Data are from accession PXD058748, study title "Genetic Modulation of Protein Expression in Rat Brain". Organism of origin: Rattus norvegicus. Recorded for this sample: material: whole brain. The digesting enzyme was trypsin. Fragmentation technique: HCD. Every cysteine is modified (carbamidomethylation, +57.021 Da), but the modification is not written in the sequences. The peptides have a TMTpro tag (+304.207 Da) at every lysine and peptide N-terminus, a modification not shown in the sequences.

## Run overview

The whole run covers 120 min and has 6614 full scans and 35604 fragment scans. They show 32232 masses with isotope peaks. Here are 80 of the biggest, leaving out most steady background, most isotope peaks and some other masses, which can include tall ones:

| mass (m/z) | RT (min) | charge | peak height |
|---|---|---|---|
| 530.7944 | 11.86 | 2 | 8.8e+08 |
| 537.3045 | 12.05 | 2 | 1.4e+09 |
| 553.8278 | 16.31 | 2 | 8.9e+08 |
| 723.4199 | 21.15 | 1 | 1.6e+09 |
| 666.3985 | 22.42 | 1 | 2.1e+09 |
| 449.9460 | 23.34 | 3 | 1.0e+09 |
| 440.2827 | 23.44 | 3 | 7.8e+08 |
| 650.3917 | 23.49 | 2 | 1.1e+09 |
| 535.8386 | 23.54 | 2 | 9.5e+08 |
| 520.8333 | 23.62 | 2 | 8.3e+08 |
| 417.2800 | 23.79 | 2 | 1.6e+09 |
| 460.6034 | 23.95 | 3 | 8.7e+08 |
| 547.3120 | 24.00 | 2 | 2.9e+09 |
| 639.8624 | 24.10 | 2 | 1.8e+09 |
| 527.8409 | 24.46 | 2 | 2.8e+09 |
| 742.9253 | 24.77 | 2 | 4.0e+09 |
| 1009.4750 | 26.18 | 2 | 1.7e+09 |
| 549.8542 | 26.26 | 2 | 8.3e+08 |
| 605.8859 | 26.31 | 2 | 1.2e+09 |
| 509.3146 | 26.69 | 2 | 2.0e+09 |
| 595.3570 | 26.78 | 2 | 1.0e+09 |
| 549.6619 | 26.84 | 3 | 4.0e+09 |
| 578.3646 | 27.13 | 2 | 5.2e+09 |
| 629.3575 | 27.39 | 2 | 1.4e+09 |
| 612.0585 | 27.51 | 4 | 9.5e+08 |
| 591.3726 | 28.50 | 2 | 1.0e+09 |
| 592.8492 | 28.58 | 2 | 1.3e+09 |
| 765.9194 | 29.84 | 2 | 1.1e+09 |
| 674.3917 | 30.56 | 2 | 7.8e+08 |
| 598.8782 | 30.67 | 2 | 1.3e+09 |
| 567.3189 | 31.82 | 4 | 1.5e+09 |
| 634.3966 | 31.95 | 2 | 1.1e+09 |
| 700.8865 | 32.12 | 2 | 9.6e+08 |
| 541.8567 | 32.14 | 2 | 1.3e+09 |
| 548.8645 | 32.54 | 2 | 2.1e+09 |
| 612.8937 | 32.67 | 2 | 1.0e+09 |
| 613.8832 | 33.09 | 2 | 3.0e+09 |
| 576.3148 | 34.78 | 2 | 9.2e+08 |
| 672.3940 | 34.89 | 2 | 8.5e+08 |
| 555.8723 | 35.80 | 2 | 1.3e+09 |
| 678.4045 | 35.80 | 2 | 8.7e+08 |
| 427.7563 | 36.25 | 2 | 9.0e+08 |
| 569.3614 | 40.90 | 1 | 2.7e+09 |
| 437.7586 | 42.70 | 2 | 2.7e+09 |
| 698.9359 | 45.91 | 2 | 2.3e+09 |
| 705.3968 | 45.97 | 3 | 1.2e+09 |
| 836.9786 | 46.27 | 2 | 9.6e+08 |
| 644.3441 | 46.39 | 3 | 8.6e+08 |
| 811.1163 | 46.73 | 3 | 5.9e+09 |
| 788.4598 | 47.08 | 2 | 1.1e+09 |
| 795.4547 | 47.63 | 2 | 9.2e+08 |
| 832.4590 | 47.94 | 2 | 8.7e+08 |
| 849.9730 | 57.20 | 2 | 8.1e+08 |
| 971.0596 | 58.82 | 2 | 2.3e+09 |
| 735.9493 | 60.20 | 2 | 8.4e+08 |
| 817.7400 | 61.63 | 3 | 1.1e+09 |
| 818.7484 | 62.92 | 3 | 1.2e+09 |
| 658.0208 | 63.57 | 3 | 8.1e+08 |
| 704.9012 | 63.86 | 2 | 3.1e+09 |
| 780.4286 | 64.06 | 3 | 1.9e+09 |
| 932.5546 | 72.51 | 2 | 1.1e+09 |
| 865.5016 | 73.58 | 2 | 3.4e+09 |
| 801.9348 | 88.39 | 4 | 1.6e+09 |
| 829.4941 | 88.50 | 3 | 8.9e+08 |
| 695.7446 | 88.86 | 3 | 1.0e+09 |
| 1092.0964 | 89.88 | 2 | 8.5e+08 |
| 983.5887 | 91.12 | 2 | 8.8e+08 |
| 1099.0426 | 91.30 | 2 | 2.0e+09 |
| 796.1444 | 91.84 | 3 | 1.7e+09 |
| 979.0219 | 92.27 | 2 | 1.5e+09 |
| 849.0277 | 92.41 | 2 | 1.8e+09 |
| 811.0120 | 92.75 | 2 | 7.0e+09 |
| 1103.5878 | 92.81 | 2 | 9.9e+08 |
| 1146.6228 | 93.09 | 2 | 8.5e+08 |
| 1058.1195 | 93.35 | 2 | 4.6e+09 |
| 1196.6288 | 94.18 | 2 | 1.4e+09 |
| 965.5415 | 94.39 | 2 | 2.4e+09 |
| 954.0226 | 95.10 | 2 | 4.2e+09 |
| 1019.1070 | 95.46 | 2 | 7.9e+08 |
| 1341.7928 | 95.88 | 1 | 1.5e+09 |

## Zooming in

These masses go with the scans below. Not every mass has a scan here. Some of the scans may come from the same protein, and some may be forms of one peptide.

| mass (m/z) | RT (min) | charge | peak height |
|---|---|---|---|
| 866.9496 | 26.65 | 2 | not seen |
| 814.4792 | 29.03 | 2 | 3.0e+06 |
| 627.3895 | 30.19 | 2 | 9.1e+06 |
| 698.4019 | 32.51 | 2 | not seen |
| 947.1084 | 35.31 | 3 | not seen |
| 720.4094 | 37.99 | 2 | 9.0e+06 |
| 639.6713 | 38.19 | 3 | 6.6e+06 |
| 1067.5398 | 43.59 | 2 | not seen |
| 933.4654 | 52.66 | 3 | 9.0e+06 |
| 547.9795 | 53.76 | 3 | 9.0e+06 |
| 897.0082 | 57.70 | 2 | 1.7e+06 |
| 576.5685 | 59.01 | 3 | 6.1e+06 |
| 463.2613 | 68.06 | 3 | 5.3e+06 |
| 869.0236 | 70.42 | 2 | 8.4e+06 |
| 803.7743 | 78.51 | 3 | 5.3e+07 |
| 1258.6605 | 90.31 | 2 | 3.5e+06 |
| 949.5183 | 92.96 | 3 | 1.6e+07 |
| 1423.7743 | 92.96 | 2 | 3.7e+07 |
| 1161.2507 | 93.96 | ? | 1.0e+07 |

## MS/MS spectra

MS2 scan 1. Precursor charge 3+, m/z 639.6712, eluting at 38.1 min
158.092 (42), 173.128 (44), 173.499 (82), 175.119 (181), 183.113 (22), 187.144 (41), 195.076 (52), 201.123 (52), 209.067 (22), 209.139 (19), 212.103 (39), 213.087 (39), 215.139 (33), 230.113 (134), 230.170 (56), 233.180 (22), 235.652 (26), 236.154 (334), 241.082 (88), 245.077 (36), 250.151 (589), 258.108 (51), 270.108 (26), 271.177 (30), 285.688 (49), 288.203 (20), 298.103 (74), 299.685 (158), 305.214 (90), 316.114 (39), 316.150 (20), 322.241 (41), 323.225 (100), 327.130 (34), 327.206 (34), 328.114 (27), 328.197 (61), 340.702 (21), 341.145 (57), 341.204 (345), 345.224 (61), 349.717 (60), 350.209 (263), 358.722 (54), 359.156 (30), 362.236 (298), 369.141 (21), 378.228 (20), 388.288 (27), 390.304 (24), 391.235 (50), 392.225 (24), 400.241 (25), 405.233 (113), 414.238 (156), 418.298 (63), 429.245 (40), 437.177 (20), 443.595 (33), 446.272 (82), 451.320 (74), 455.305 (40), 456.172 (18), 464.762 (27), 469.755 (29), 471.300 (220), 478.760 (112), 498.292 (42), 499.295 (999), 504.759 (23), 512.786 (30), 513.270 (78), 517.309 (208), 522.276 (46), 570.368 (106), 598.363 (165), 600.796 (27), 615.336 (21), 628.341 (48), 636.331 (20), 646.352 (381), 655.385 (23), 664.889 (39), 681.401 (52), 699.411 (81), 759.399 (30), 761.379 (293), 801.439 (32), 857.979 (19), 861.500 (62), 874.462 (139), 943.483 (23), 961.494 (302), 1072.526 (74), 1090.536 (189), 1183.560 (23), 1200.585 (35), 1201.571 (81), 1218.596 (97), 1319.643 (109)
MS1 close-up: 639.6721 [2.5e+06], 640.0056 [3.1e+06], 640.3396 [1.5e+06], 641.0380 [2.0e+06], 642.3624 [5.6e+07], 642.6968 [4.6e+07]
Best match: GHVTQESLDEATGLR
Confidence: high
Source protein: Netrin receptor UNC5B (Unc5b, O08722)
Peaks accounted for: 175.119: y1, 288.203: y2, 345.224: y3, 446.272: y4, 517.309: y5, 646.352: y6, 761.379: y7, 874.462: y8, 961.494: y9, 1090.536: y10, 1218.596: y11, 1319.643: y12, 362.236: b1, 499.295: b2, 250.151: b2++, 598.363: b3, 299.685: b3++, 699.411: b4, 350.209: b4++, 414.238: b5++, 478.760: b6++, 522.276: b7++, 636.331: b9++, 158.092: y1-NH3, 271.177: y2-NH3, 328.197: y3-NH3, 429.245: y4-NH3, 628.341: y6-H2O, 943.483: y9-H2O, 1072.526: y10-H2O, 1200.585: y11-H2O, 1201.571: y11-NH3, 600.796: y11-H2O++, 681.401: b4-H2O, 341.204: b4-H2O++, 405.233: b5-H2O++, 469.755: b6-H2O++, 513.270: b7-H2O++, 471.300: a2, 570.368: a3, 173.128: internal-VT-CO, 183.113: internal-VT-H2O, 201.123: internal-VT, 212.103: internal-TQ-H2O, 230.113: internal-TQ, 245.077: internal-DE, 258.108: internal-QE, 298.103: internal-DEA-H2O, 316.114: internal-DEA, 316.150: internal-SLD, 341.145: internal-TQE-H2O, 359.156: internal-TQE, 305.214: tag ion

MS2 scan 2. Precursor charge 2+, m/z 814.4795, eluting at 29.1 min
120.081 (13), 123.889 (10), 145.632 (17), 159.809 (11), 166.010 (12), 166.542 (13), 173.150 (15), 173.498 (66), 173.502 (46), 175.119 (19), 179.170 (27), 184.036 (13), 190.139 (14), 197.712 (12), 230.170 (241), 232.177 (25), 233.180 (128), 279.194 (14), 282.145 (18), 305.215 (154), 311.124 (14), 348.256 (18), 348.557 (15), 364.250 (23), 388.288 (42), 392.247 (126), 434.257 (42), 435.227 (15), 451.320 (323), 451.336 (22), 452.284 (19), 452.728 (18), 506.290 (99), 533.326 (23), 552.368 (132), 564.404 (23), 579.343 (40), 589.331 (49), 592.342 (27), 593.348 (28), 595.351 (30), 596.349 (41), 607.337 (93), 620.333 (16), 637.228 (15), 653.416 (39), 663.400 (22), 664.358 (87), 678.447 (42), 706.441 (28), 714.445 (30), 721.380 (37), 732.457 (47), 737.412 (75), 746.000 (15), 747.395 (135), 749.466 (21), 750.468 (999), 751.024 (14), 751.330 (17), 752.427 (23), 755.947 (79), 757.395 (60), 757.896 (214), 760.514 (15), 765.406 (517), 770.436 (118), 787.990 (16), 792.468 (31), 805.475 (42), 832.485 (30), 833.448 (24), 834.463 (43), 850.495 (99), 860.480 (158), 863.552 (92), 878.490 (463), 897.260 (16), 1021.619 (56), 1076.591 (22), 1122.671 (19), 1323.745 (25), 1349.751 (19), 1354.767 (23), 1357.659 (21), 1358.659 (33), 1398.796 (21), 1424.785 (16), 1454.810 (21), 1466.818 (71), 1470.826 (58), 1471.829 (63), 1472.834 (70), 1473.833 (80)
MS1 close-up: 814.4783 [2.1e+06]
Best match: SNTGTIPTTK
Confidence: high
Source protein: Sperm antigen with calponin homology and coiled-coil domains 1 (Specc1, A0A0G2K5D7)
Peaks accounted for: 451.320: y1, 552.368: y2, 653.416: y3, 750.468: y4, 863.552: y5, 1021.619: y7, 1122.671: y8, 392.247: b1, 506.290: b2, 607.337: b3, 664.358: b4, 765.406: b5, 878.490: b6, 1076.591: b8, 732.457: y4-H2O, 589.331: b3-H2O, 747.395: b5-H2O, 860.480: b6-H2O, 364.250: a1, 579.343: a3, 737.412: a5, 850.495: a6, 805.475: parent-H2O++, 305.215: tag ion

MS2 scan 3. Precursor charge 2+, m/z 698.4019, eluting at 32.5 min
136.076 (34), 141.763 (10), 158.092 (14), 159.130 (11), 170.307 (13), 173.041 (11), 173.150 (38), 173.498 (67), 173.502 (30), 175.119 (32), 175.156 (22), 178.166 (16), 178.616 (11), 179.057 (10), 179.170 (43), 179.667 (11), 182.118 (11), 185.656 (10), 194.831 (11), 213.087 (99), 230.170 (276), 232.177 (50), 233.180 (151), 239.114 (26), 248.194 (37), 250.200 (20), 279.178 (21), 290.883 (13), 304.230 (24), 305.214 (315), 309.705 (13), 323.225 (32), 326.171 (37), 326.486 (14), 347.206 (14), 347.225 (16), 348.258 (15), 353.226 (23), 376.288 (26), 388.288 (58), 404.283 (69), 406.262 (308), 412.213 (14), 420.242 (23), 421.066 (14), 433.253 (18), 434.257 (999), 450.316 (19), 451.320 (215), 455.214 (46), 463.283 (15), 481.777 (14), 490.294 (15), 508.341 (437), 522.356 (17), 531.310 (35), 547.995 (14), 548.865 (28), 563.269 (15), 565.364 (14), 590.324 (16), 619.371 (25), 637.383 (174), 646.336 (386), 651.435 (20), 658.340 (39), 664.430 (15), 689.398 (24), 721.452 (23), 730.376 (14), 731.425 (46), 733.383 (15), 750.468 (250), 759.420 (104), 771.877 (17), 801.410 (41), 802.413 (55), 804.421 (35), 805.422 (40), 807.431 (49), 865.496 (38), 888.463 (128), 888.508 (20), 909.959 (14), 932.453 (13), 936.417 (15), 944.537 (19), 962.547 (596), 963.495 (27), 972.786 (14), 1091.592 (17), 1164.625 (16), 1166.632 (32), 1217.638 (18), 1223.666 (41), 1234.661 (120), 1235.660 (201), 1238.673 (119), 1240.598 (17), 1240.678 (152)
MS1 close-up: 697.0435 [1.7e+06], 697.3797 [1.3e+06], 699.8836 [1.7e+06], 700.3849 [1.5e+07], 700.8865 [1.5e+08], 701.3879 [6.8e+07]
Best match: EPDIEGK
Confidence: high
Source protein: Serine/threonine-protein kinase LMTK2 (Lmtk2, D3ZBH5)
Peaks accounted for: 451.320: y1, 508.341: y2, 637.383: y3, 750.468: y4, 865.496: y5, 433.253: y5++, 962.547: y6, 481.777: y6++, 434.257: b1, 531.310: b2, 646.336: b3, 759.420: b4, 888.463: b5, 619.371: y3-H2O, 944.537: y6-H2O, 406.262: a1, 731.425: a4, 689.398: parent-H2O++, 213.087: internal-PD, 326.171: internal-PDI, 455.214: internal-PDIE, 305.214: tag ion

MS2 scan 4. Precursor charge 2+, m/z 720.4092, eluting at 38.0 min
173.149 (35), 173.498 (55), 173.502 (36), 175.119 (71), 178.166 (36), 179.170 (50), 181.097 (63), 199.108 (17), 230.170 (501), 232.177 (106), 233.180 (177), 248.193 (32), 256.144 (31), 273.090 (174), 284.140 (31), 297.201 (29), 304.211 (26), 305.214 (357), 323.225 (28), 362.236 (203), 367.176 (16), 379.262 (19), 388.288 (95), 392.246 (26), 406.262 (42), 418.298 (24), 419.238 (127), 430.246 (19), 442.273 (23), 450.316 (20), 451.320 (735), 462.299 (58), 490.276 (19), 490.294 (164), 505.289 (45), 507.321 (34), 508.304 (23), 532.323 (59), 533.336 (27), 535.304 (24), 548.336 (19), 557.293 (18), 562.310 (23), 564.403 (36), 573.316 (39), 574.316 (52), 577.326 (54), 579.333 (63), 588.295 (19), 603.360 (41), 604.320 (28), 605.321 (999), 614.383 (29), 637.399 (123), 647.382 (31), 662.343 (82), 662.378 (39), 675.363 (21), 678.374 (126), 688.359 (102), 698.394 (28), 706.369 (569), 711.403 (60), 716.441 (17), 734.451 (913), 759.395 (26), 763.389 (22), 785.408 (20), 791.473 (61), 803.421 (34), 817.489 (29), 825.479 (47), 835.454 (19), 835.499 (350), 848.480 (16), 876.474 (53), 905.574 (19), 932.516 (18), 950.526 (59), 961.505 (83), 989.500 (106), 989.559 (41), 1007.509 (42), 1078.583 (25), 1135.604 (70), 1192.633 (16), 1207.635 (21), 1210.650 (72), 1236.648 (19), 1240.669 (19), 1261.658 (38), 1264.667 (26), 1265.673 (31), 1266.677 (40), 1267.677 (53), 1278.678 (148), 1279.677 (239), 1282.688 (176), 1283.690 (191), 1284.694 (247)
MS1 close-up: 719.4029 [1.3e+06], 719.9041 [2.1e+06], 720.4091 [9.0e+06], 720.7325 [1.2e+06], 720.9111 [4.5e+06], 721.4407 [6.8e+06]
Best match: GQDTPWK
Confidence: high
Source protein: Inositol-tetrakisphosphate 1-kinase (Itpk1, A0A0G2K7L4)
Peaks accounted for: 451.320: y1, 637.399: y2, 734.451: y3, 835.499: y4, 950.526: y5, 1078.583: y6, 362.236: b1, 490.294: b2, 605.321: b3, 706.369: b4, 803.421: b5, 989.500: b6, 716.441: y3-H2O, 817.489: y4-H2O, 932.516: y5-H2O, 588.295: b3-NH3, 688.359: b4-H2O, 785.408: b5-H2O, 462.299: a2, 577.326: a3, 678.374: a4, 961.505: a6, 711.403: parent-H2O++, 181.097: internal-TP-H2O, 199.108: internal-TP, 256.144: internal-PW-CO, 284.140: internal-PW, 305.214: tag ion
Another precursor seems to contribute: TEGGGGILK, charge 2, m/z 720.44; its peaks: 535.304: b2, 564.403: y2, 763.389: b6, 876.474: b7, 905.574: y7, 989.559: b8

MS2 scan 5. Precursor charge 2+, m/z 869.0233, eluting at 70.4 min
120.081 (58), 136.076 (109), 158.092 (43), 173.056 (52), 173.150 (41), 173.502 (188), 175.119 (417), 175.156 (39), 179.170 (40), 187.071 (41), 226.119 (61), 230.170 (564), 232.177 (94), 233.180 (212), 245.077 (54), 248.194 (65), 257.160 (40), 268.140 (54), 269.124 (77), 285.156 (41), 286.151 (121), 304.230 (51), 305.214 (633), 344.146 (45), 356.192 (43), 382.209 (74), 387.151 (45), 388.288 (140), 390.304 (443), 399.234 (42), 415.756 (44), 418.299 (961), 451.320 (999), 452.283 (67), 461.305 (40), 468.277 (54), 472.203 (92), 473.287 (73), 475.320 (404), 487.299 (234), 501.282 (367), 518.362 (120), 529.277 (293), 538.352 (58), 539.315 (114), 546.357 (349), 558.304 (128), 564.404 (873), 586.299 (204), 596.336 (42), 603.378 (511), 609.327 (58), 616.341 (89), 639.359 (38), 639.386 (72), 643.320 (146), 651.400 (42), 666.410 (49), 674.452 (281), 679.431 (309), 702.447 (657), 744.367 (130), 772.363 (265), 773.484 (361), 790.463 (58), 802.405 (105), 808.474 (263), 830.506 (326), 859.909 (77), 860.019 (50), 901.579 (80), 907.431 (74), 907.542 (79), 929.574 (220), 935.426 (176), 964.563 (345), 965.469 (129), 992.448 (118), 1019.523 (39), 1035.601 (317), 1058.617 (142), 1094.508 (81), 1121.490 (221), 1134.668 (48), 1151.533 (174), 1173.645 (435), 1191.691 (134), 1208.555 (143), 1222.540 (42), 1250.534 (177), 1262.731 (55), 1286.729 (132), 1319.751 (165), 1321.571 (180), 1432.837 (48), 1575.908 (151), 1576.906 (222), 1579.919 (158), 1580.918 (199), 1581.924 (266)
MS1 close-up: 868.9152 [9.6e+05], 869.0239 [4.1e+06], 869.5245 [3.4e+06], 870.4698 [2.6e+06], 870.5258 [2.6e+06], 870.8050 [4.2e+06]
Best match: LGAGVAGVEDIK
Confidence: high
Source protein: Ribosomal protein S6 kinase delta-1 (Rps6kc1, A0A0G2KB60)
Peaks accounted for: 451.320: y1, 564.404: y2, 679.431: y3, 808.474: y4, 907.542: y5, 964.563: y6, 1035.601: y7, 1134.668: y8, 1191.691: y9, 1262.731: y10, 1319.751: y11, 418.299: b1, 475.320: b2, 546.357: b3, 603.378: b4, 702.447: b5, 773.484: b6, 830.506: b7, 929.574: b8, 1058.617: b9, 1173.645: b10, 1286.729: b11, 790.463: y4-H2O, 390.304: a1, 518.362: a3, 674.452: a5, 901.579: a8, 860.019: parent-H2O++, 245.077: internal-ED, 285.156: internal-GAGV, 344.146: internal-VED, 305.214: tag ion

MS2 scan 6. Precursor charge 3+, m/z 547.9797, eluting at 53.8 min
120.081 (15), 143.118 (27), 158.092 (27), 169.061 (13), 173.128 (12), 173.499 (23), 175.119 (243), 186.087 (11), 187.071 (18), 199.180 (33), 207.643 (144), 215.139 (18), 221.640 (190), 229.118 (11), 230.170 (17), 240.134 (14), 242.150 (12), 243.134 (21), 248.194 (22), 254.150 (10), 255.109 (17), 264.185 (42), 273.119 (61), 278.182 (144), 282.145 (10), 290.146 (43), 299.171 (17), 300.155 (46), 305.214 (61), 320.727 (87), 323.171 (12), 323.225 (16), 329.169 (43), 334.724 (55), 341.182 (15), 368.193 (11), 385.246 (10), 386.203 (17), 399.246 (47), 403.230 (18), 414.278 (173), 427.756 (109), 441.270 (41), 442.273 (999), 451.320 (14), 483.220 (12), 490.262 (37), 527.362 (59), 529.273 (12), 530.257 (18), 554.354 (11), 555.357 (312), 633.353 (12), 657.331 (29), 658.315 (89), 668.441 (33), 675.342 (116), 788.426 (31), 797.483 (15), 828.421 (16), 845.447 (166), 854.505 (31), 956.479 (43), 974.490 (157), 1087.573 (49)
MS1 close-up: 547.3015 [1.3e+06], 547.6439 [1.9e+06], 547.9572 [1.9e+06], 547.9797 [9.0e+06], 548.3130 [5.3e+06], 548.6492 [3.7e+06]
Best match: HIIEGLQGSLDR
Confidence: high
Source protein: Voltage-gated potassium channel subunit beta-3 (Kcnab3, Q63494)
Peaks accounted for: 175.119: y1, 290.146: y2, 403.230: y3, 490.262: y4, 675.342: y6, 788.426: y7, 845.447: y8, 974.490: y9, 1087.573: y10, 442.273: b1, 221.640: b1++, 555.357: b2, 278.182: b2++, 668.441: b3, 334.724: b3++, 797.483: b4, 399.246: b4++, 854.505: b5, 427.756: b5++, 158.092: y1-NH3, 273.119: y2-NH3, 386.203: y3-NH3, 529.273: y5-H2O, 530.257: y5-NH3, 657.331: y6-H2O, 658.315: y6-NH3, 329.169: y6-H2O++, 828.421: y8-NH3, 956.479: y9-H2O, 414.278: a1, 527.362: a2, 169.061: internal-EG-H2O, 186.087: internal-QG, 187.071: internal-EG, 215.139: internal-IE-CO, 229.118: internal-LD, 242.150: internal-LQ, 243.134: internal-IE, 282.145: internal-IEG-H2O, 299.171: internal-GLQ, 300.155: internal-IEG, 305.214: tag ion

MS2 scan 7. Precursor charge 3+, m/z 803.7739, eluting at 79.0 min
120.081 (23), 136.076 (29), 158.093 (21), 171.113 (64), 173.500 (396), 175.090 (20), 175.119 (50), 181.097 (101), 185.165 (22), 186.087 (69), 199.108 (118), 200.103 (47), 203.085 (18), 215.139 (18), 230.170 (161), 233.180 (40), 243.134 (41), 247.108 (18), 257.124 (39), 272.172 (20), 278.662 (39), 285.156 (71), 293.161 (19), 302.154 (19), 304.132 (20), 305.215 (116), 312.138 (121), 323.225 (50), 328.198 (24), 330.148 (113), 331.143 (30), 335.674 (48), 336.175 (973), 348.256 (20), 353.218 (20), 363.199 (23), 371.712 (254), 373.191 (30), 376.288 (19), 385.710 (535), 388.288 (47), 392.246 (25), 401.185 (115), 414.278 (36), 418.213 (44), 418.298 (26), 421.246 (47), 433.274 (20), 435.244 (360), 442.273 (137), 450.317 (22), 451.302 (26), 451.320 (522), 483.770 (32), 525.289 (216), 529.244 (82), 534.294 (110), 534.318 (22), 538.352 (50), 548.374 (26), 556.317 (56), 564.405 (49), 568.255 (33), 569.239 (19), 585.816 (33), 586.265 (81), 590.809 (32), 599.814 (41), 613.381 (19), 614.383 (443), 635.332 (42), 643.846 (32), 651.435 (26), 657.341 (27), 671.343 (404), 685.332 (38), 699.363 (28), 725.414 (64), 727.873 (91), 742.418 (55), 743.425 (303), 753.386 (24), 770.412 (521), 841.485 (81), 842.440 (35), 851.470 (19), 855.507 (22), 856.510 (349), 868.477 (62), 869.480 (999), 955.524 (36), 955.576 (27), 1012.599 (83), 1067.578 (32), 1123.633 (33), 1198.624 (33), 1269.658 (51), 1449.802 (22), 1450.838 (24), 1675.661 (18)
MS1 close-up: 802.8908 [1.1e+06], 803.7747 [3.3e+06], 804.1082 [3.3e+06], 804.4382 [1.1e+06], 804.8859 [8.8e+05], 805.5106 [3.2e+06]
Best match: HNDVVPTMAQGVLEYK
Confidence: low
Could also be: HNDVVPTMAQGVIEYK [low]
The I/L forms fit the peaks equally well.
Source protein: [Pyruvate dehydrogenase (acetyl-transferring)] kinase isozyme 2, mitochondrial (Pdk2, Q64536)
Peaks accounted for, assuming the first: 451.320: y1, 614.383: y2, 743.425: y3, 856.510: y4, 955.576: y5, 1012.599: y6, 442.273: b1, 556.317: b2, 278.662: b2++, 671.343: b3, 336.175: b3++, 770.412: b4, 385.710: b4++, 869.480: b5, 435.244: b5++, 483.770: b6++, 1067.578: b7, 534.294: b7++, 1198.624: b8, 599.814: b8++, 1269.658: b9, 635.332: b9++, 699.363: b10++, 727.873: b11++, 725.414: y3-H2O, 1123.633: y7-NH3, 753.386: b4-NH3, 851.470: b5-H2O, 525.289: b7-H2O++, 590.809: b8-H2O++, 414.278: a1, 742.418: a4, 841.485: a5, 158.093: internal-QG-CO, 171.113: internal-PT-CO, 175.090: internal-MA-CO, 181.097: internal-PT-H2O, 186.087: internal-QG, 199.108: internal-PT, 200.103: internal-AQ, 203.085: internal-MA, 215.139: internal-LE-CO, 243.134: internal-LE, 257.124: internal-AQG, 285.156: internal-QGV, 304.132: internal-TMA, 312.138: internal-PTM-H2O, 330.148: internal-PTM, 331.143: internal-MAQ, 401.185: internal-PTMA, 529.244: internal-PTMAQ, 586.265: internal-PTMAQG, 136.076: imm Y, 305.215: tag ion

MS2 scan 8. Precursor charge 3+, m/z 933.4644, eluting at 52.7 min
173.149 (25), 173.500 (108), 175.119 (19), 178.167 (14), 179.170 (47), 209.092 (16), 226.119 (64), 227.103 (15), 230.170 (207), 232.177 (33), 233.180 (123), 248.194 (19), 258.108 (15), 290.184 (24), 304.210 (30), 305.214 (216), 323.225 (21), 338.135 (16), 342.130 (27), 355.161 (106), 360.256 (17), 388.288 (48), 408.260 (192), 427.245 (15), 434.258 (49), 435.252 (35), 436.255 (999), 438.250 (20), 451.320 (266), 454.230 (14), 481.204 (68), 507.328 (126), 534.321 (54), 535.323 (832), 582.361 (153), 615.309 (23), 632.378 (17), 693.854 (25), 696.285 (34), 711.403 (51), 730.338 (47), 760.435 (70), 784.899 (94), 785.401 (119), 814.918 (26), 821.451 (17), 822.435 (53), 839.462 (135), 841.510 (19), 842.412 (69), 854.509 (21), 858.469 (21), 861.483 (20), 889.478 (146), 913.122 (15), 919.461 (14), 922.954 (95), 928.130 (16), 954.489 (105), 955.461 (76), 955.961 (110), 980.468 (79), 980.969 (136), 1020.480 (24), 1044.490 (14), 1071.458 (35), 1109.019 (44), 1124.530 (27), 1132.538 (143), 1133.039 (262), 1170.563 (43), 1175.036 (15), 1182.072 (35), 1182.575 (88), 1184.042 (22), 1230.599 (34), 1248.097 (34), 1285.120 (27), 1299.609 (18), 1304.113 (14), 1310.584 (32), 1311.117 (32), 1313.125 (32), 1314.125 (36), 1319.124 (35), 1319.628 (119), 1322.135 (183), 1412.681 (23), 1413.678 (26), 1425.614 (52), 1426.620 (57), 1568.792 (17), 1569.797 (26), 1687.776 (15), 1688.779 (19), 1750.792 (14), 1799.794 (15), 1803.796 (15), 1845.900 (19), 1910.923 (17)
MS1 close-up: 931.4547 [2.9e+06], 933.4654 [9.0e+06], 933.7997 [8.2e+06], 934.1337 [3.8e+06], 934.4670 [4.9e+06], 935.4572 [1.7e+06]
Best match: MVPQEPEDRLETDDQEMK
Confidence: high
Source protein: Calcium/calmodulin-dependent protein kinase type IV (Camk4, P13234)
Peaks accounted for: 451.320: y1, 582.361: y2, 711.403: y3, 839.462: y4, 954.489: y5, 1170.563: y7, 1299.609: y8, 1412.681: y9, 1568.792: y10, 784.899: y10++, 842.412: y11++, 955.461: y13++, 1132.538: y16++, 1182.072: y17++, 436.255: b1, 535.323: b2, 632.378: b3, 760.435: b4, 889.478: b5, 1230.599: b8, 693.854: b9++, 814.918: b11++, 922.954: b13++, 980.468: b14++, 1044.490: b15++, 1109.019: b16++, 821.451: y4-H2O, 822.435: y4-NH3, 408.260: a1, 507.328: a2, 861.483: a5, 209.092: internal-EP-H2O, 226.119: internal-PQ, 227.103: internal-EP, 258.108: internal-QE, 342.130: internal-PED, 355.161: internal-PQE, 454.230: internal-VPQE, 696.285: internal-PQEPED, 305.214: tag ion, 785.401: y10++ isotope, 955.961: y13++ isotope, 980.969: b14++ isotope, 1133.039: y16++ isotope, 1182.575: y17++ isotope, 1413.678: y9 isotope, 1569.797: y10 isotope

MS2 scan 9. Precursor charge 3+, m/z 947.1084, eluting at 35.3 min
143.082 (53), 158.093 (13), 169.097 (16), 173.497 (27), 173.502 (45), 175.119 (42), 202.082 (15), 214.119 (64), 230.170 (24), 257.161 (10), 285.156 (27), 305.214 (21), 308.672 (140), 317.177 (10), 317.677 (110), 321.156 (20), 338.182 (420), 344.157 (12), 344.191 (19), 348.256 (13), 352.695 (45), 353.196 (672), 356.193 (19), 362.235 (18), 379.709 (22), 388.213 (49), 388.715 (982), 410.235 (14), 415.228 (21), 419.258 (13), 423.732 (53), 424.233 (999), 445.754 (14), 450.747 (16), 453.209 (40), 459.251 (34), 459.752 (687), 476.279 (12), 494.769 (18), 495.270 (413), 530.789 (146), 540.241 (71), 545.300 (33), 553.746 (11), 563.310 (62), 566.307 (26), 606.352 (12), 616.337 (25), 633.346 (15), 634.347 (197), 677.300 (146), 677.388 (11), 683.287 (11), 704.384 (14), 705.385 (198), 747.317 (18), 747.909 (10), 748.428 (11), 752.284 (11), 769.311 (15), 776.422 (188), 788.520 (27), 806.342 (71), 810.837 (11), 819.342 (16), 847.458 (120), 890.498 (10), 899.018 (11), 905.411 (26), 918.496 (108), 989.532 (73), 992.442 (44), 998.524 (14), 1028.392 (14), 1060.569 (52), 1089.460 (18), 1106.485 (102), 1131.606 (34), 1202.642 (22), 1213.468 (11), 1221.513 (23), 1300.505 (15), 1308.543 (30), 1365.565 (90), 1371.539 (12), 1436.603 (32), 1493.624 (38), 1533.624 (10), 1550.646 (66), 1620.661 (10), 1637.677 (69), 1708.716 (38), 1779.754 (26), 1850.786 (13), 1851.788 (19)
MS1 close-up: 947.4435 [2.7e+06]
Best match: GGGSAAAAAAAAASGGAGSDNSVEHSDYR
Confidence: high
Source protein: Pre-B-cell leukemia transcription factor 1 (Pbx1, A0A8I5ZR45)
Peaks accounted for: 175.119: y1, 338.182: y2, 453.209: y3, 540.241: y4, 677.300: y5, 806.342: y6, 905.411: y7, 992.442: y8, 1106.485: y9, 553.746: y9++, 1221.513: y10, 1308.543: y11, 1365.565: y12, 683.287: y12++, 1436.603: y13, 1493.624: y14, 747.317: y14++, 1550.646: y15, 1637.677: y16, 819.342: y16++, 1708.716: y17, 1779.754: y18, 1850.786: y19, 362.235: b1, 419.258: b2, 476.279: b3, 563.310: b4, 634.347: b5, 705.385: b6, 776.422: b7, 847.458: b8, 918.496: b9, 989.532: b10, 1060.569: b11, 1131.606: b12, 1202.642: b13, 158.093: y1-NH3, 321.156: y2-NH3, 1089.460: y9-NH3, 1533.624: y15-NH3, 1620.661: y16-NH3, 545.300: b4-H2O, 616.337: b5-H2O, 606.352: a5, 677.388: a6, 748.428: a7, 890.498: a9, 202.082: internal-GGS, 214.119: internal-AAA, 285.156: internal-AAAA, 305.214: tag ion, 1851.788: y19 isotope

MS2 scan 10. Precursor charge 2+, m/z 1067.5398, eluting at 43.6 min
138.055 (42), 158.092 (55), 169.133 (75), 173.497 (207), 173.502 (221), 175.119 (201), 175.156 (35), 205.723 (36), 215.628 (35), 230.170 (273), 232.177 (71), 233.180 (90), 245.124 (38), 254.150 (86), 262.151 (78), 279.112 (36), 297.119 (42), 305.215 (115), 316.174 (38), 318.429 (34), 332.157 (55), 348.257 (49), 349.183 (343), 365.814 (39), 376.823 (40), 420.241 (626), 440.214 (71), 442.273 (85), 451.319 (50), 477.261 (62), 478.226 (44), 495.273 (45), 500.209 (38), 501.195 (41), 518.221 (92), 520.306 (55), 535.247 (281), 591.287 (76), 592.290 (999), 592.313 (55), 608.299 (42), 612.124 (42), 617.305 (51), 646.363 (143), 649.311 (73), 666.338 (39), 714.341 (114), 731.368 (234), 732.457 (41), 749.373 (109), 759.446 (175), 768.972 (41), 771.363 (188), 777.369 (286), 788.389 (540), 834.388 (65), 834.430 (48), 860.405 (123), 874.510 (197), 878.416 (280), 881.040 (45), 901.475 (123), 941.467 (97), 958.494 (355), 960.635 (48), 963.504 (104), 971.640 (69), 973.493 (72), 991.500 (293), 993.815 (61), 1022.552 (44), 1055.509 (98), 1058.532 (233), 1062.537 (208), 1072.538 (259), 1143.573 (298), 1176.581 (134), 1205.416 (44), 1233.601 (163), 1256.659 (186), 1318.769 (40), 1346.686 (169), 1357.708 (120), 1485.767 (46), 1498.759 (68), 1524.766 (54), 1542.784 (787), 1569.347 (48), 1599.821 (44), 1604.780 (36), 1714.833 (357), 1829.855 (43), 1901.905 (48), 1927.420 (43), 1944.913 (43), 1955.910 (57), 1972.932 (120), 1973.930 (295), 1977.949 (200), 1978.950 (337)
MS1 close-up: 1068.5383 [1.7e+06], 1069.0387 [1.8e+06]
Best match: DGDGQTLANGLGPVGESSR
Confidence: high
Source protein: Liprin-alpha-3 (Ppfia3, Q91Z79)
Peaks accounted for: 175.119: y1, 262.151: y2, 349.183: y3, 478.226: y4, 535.247: y5, 731.368: y7, 788.389: y8, 901.475: y9, 958.494: y10, 1072.538: y11, 1143.573: y12, 1256.659: y13, 1357.708: y14, 1485.767: y15, 1542.784: y16, 1714.833: y18, 420.241: b1, 477.261: b2, 592.290: b3, 649.311: b4, 777.369: b5, 878.416: b6, 991.500: b7, 1062.537: b8, 1176.581: b9, 1233.601: b10, 1346.686: b11, 1599.821: b14, 158.092: y1-NH3, 245.124: y2-NH3, 332.157: y3-NH3, 518.221: y5-NH3, 714.341: y7-NH3, 771.363: y8-NH3, 941.467: y10-NH3, 1055.509: y11-NH3, 1524.766: y16-H2O, 860.405: b6-H2O, 973.493: b7-H2O, 749.373: a5, 963.504: a7, 1058.532: parent-H2O++, 254.150: internal-GPV, 305.215: tag ion

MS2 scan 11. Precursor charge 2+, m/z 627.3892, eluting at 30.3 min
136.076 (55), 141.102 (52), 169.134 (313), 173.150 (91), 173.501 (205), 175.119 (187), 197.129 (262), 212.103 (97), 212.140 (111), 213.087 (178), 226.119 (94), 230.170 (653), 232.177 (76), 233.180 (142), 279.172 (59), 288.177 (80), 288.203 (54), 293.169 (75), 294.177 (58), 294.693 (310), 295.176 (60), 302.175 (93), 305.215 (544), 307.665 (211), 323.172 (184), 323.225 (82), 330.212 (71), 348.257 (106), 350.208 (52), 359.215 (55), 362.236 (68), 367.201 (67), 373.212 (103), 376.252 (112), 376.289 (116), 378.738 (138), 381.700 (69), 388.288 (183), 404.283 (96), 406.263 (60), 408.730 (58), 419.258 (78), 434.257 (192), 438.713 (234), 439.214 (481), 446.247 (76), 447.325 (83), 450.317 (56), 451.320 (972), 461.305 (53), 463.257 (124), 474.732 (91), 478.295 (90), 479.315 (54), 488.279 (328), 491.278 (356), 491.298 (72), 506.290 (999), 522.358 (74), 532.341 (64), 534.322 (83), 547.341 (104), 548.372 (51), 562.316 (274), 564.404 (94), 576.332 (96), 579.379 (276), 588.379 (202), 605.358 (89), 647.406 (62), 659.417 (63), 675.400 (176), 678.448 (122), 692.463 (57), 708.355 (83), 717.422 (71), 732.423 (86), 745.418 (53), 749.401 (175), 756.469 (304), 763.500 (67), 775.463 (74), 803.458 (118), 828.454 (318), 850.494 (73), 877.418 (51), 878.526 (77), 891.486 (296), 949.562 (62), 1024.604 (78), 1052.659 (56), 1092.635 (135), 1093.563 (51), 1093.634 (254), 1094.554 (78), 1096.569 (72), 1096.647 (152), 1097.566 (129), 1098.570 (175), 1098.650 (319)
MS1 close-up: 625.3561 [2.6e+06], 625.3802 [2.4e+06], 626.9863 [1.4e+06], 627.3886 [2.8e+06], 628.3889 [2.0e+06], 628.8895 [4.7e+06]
Best match: ADALGAK
Confidence: high
Source protein: Forkhead box protein G1 (Foxg1, Q00939)
Peaks accounted for: 451.320: y1, 522.358: y2, 579.379: y3, 692.463: y4, 763.500: y5, 878.526: y6, 376.252: b1, 491.278: b2, 562.316: b3, 675.400: b4, 732.423: b5, 803.458: b6, 348.257: a1, 534.322: a3, 647.406: a4, 775.463: a6, 305.215: tag ion

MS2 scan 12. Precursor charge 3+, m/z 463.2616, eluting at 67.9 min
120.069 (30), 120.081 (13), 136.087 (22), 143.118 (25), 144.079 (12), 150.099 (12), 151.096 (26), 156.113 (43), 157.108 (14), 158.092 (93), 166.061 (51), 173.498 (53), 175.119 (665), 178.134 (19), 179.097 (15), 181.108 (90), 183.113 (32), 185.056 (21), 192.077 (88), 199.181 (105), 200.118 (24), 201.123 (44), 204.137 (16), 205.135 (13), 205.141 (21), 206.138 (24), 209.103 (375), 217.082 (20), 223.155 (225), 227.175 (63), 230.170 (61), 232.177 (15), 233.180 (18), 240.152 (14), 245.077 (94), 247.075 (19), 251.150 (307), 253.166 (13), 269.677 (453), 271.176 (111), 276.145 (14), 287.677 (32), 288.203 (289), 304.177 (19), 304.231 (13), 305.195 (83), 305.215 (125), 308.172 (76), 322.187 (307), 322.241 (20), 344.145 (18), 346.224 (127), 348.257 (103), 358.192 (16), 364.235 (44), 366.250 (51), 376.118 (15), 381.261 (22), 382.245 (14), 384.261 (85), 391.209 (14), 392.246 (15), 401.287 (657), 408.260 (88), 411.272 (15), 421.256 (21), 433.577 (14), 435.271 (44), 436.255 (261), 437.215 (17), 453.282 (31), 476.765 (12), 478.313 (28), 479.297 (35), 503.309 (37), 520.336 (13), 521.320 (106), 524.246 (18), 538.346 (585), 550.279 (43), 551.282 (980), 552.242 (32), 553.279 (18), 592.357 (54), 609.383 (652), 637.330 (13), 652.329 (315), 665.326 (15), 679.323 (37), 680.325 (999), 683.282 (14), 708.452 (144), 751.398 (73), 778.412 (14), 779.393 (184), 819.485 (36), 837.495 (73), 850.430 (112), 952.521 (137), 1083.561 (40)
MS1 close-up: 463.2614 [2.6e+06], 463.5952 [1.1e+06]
Best match: MDELGSK
Confidence: medium
Source protein: Claudin-11 (Cldn11, Q99P82), if the peptide is right
Peaks accounted for: 538.346: y2, 269.677: y2++, 708.452: y4, 837.495: y5, 952.521: y6, 476.765: y6++, 436.255: b1, 551.282: b2, 680.325: b3, 850.430: b5, 520.336: y2-H2O, 521.320: y2-NH3, 346.224: y4-NH3++, 819.485: y5-H2O, 408.260: a1, 652.329: a3, 217.082: internal-DE-CO, 245.077: internal-DE, 305.215: tag ion

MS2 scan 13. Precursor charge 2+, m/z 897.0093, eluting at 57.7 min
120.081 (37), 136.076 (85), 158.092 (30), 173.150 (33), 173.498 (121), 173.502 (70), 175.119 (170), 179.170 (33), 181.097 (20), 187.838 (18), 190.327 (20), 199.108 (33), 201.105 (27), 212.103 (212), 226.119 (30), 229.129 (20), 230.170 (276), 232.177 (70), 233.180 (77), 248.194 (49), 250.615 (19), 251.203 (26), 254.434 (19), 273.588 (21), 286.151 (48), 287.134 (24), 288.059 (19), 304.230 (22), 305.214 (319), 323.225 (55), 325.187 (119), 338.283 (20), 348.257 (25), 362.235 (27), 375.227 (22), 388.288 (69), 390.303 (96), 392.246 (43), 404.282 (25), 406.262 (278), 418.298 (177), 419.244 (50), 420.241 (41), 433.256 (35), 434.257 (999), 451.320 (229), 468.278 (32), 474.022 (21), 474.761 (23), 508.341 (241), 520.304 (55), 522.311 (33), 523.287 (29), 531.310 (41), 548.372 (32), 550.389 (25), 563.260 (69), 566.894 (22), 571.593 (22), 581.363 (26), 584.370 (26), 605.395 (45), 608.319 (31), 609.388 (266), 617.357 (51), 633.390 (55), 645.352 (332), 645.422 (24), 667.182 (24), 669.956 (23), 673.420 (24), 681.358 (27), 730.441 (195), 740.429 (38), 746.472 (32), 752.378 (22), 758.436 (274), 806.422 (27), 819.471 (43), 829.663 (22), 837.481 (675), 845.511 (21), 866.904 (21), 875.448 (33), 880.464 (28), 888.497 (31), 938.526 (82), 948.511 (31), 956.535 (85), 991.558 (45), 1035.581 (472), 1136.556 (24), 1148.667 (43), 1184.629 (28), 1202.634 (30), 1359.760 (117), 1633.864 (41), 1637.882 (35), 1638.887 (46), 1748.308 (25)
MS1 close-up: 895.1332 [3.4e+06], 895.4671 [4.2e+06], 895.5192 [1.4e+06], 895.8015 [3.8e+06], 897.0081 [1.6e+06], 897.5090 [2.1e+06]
Best match: EPNLPTPMTGK
Confidence: high
Source protein: Trinucleotide repeat containing adaptor 6B (Tnrc6b, A0A0G2K6R0)
Peaks accounted for: 451.320: y1, 508.341: y2, 609.388: y3, 740.429: y4, 837.481: y5, 419.244: y5++, 938.526: y6, 1035.581: y7, 1148.667: y8, 1359.760: y10, 434.257: b1, 531.310: b2, 645.352: b3, 758.436: b4, 956.535: b6, 1184.629: b8, 819.471: y5-H2O, 406.262: a1, 617.357: a3, 730.441: a4, 888.497: parent-NH3++, 181.097: internal-PT-H2O, 199.108: internal-PT, 212.103: internal-PN, 325.187: internal-PNL, 523.287: internal-PNLPT, 305.214: tag ion

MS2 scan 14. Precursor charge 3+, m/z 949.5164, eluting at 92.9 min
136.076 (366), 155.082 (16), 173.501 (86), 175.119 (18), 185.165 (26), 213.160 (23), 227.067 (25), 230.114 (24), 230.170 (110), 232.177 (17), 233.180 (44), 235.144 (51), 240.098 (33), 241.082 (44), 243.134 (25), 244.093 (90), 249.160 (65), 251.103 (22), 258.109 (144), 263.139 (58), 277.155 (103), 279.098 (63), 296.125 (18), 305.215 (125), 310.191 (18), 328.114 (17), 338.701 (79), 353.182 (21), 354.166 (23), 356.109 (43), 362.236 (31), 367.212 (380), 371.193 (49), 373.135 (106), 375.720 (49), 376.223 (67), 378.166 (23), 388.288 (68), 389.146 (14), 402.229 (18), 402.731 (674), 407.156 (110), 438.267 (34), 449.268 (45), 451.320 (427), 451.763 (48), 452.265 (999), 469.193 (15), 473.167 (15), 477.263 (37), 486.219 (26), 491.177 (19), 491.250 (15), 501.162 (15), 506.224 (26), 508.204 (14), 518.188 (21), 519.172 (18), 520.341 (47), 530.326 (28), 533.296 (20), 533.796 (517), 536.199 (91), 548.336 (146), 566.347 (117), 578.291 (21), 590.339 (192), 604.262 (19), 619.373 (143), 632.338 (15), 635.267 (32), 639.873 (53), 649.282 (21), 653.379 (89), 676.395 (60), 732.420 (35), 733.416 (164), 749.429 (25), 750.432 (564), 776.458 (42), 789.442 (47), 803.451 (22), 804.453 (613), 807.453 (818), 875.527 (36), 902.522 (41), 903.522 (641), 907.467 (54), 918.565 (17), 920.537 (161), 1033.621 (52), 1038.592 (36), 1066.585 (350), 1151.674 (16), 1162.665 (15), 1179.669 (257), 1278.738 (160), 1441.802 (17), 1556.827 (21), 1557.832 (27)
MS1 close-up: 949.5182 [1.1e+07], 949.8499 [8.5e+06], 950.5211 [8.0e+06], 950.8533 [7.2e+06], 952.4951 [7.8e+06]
Best match: GSVAGGAVYLVYDQELLGPSDK
Confidence: high
Source protein: MICOS complex subunit MIC13 (Micos13, M0R719)
Peaks accounted for: 451.320: y1, 566.347: y2, 653.379: y3, 750.432: y4, 375.720: y4++, 807.453: y5, 920.537: y6, 1033.621: y7, 1162.665: y8, 362.236: b1, 449.268: b2, 548.336: b3, 619.373: b4, 676.395: b5, 733.416: b6, 804.453: b7, 903.522: b8, 1066.585: b9, 1179.669: b10, 1278.738: b11, 1441.802: b12, 1556.827: b13, 732.420: y4-H2O, 789.442: y5-H2O, 902.522: y6-H2O, 451.763: y6-H2O++, 530.326: b3-H2O, 520.341: a3, 776.458: a7, 875.527: a8, 1038.592: a9, 1151.674: a10, 155.082: internal-GP, 185.165: internal-LV-CO, 213.160: internal-LV, 230.114: internal-QE-CO, 235.144: internal-VY-CO, 240.098: internal-QE-H2O, 243.134: internal-EL, 244.093: internal-DQ, 249.160: internal-YL-CO, 251.103: internal-YD-CO, 258.109: internal-QE, 263.139: internal-VY, 277.155: internal-YL, 279.098: internal-YD, 353.182: internal-QEL-H2O, 371.193: internal-QEL, 373.135: internal-DQE, 376.223: internal-VYL, 378.166: internal-VYD, 407.156: internal-YDQ, 486.219: internal-DQEL, 491.250: internal-LVYD, 506.224: internal-VYDQ, 536.199: internal-YDQE, 136.076: imm Y, 305.215: tag ion, 1557.832: b13 isotope

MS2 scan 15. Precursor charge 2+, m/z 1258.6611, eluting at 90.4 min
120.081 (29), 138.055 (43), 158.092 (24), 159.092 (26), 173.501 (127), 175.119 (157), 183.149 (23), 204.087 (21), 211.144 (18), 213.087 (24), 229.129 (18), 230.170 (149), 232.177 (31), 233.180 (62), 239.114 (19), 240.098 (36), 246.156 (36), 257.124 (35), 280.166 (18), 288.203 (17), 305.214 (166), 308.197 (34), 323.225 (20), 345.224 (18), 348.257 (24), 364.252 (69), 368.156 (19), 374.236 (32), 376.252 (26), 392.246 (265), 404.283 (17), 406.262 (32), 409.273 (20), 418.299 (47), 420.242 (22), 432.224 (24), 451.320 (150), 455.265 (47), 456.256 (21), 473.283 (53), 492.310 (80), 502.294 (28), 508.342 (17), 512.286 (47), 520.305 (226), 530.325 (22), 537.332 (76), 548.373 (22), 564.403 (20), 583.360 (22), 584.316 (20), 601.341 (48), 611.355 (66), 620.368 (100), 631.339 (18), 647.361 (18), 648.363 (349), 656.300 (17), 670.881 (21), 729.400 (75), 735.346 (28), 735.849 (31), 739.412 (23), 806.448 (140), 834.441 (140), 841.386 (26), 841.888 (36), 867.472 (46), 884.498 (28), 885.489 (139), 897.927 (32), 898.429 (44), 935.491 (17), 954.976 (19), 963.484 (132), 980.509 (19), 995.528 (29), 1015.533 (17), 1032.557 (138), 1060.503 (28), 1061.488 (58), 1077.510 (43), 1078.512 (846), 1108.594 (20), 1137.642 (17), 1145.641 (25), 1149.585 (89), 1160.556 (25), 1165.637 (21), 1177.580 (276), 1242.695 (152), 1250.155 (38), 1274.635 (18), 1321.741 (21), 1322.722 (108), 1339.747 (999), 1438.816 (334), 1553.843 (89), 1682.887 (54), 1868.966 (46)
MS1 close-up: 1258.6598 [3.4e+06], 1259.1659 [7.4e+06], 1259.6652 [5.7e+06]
Best match: SQQWEDVPPIFGVQQQVAR
Confidence: high
Source protein: Teneurin transmembrane protein 3 (Tenm3, A0ABK0M886)
Peaks accounted for: 175.119: y1, 246.156: y2, 345.224: y3, 473.283: y4, 601.341: y5, 729.400: y6, 885.489: y8, 1032.557: y9, 1145.641: y10, 1242.695: y11, 1339.747: y12, 1438.816: y13, 1553.843: y14, 1682.887: y15, 1868.966: y16, 392.246: b1, 520.305: b2, 648.363: b3, 834.441: b4, 963.484: b5, 1078.512: b6, 1177.580: b7, 1274.635: b8, 158.092: y1-NH3, 229.129: y2-NH3, 456.256: y4-NH3, 584.316: y5-NH3, 1015.533: y9-NH3, 1322.722: y12-NH3, 502.294: b2-H2O, 631.339: b3-NH3, 1060.503: b6-H2O, 1061.488: b6-NH3, 1160.556: b7-NH3, 364.252: a1, 492.310: a2, 620.368: a3, 806.448: a4, 935.491: a5, 1149.585: a7, 1250.155: parent-NH3++, 183.149: internal-PI-CO, 211.144: internal-PI, 257.124: internal-QQ, 308.197: internal-PPI, 432.224: internal-FGVQ, 455.265: internal-PPIF, 512.286: internal-PPIFG, 611.355: internal-PPIFGV, 120.081: imm F, 159.092: imm W, 305.214: tag ion

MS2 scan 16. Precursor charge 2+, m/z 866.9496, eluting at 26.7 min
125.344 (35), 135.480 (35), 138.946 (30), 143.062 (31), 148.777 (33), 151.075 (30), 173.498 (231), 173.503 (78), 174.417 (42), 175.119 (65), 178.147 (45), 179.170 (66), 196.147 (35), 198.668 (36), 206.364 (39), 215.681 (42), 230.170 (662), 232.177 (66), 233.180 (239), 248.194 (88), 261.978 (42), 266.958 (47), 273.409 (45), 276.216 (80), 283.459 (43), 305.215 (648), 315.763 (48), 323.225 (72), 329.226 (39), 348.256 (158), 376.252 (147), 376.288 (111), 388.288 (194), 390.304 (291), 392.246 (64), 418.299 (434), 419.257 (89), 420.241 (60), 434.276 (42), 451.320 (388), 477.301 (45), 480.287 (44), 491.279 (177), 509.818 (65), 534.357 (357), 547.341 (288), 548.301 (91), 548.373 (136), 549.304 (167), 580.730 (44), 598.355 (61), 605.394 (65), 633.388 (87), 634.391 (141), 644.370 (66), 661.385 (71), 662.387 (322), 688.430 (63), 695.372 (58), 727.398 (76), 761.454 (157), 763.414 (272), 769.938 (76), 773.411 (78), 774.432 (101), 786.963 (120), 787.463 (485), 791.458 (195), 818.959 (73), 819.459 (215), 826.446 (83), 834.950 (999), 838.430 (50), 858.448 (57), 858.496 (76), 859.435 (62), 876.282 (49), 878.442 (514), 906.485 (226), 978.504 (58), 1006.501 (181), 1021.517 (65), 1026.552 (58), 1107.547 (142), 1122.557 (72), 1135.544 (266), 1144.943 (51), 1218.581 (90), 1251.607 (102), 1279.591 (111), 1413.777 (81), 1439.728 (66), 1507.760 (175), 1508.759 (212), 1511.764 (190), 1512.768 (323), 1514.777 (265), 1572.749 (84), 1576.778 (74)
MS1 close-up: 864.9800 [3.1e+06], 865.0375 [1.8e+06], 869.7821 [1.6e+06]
Best match: LETDDQEM(ox)K
Confidence: high
Source protein: Calcium/calmodulin-dependent protein kinase type IV (Camk4, P13234)
Peaks accounted for: 451.320: y1, 598.355: y2, 727.398: y3, 418.299: b1, 547.341: b2, 763.414: b4, 878.442: b5, 1006.501: b6, 1135.544: b7, 534.357: y2-CH4SO, 791.458: y4-CH4SO, 838.430: y4-NH3, 906.485: y5-CH4SO, 1021.517: y6-CH4SO, 1122.557: y7-CH4SO, 1251.607: y8-CH4SO, 1218.581: b8-CH4SO, 390.304: a1, 978.504: a6, 1107.547: a7, 834.950: parent-CH4SO++, 305.215: tag ion

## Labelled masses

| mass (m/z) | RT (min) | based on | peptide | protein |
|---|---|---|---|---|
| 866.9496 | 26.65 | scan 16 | LETDDQEM(ox)K | Camk4 |
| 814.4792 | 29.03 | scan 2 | SNTGTIPTTK | Specc1 |
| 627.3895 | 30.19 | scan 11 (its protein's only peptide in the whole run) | ADALGAK | Foxg1 (rests on one peptide) |
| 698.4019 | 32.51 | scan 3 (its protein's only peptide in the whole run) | EPDIEGK | Lmtk2 (rests on one peptide) |
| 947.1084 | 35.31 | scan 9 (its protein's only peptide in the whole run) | GGGSAAAAAAAAASGGAGSDNSVEHSDYR | Pbx1 (rests on one peptide) |
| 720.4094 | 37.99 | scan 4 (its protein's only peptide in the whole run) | GQDTPWK | Itpk1 (rests on one peptide) |
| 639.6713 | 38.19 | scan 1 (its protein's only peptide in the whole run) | GHVTQESLDEATGLR | Unc5b (rests on one peptide) |
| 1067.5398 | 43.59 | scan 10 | DGDGQTLANGLGPVGESSR | Ppfia3 |
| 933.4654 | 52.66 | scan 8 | MVPQEPEDRLETDDQEMK | Camk4 |
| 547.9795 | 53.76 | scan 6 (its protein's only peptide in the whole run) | HIIEGLQGSLDR | Kcnab3 (rests on one peptide) |
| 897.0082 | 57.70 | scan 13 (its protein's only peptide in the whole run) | EPNLPTPMTGK | Tnrc6b (rests on one peptide) |
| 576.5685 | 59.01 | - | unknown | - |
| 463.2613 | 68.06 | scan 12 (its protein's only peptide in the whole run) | MDELGSK (uncertain) | Cldn11, if the peptide is right (rests on one peptide) |
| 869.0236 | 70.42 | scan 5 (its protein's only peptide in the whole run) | LGAGVAGVEDIK | Rps6kc1 (rests on one peptide) |
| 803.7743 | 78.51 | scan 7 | HNDVVPTMAQGVLEYK (I or L uncertain) | Pdk2 |
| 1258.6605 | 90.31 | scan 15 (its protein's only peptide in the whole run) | SQQWEDVPPIFGVQQQVAR | Tenm3 (rests on one peptide) |
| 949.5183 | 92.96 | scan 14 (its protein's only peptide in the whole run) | GSVAGGAVYLVYDQELLGPSDK | Micos13 (rests on one peptide) |
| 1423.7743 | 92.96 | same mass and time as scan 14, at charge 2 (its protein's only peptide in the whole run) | GSVAGGAVYLVYDQELLGPSDK | Micos13 (rests on one peptide) |
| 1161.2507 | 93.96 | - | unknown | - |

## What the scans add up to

- Scans 8 and 16: 2 peptides of Calcium/calmodulin-dependent protein kinase type IV (Camk4, P13234). These scans cover residues 417-434 of its 474 residues.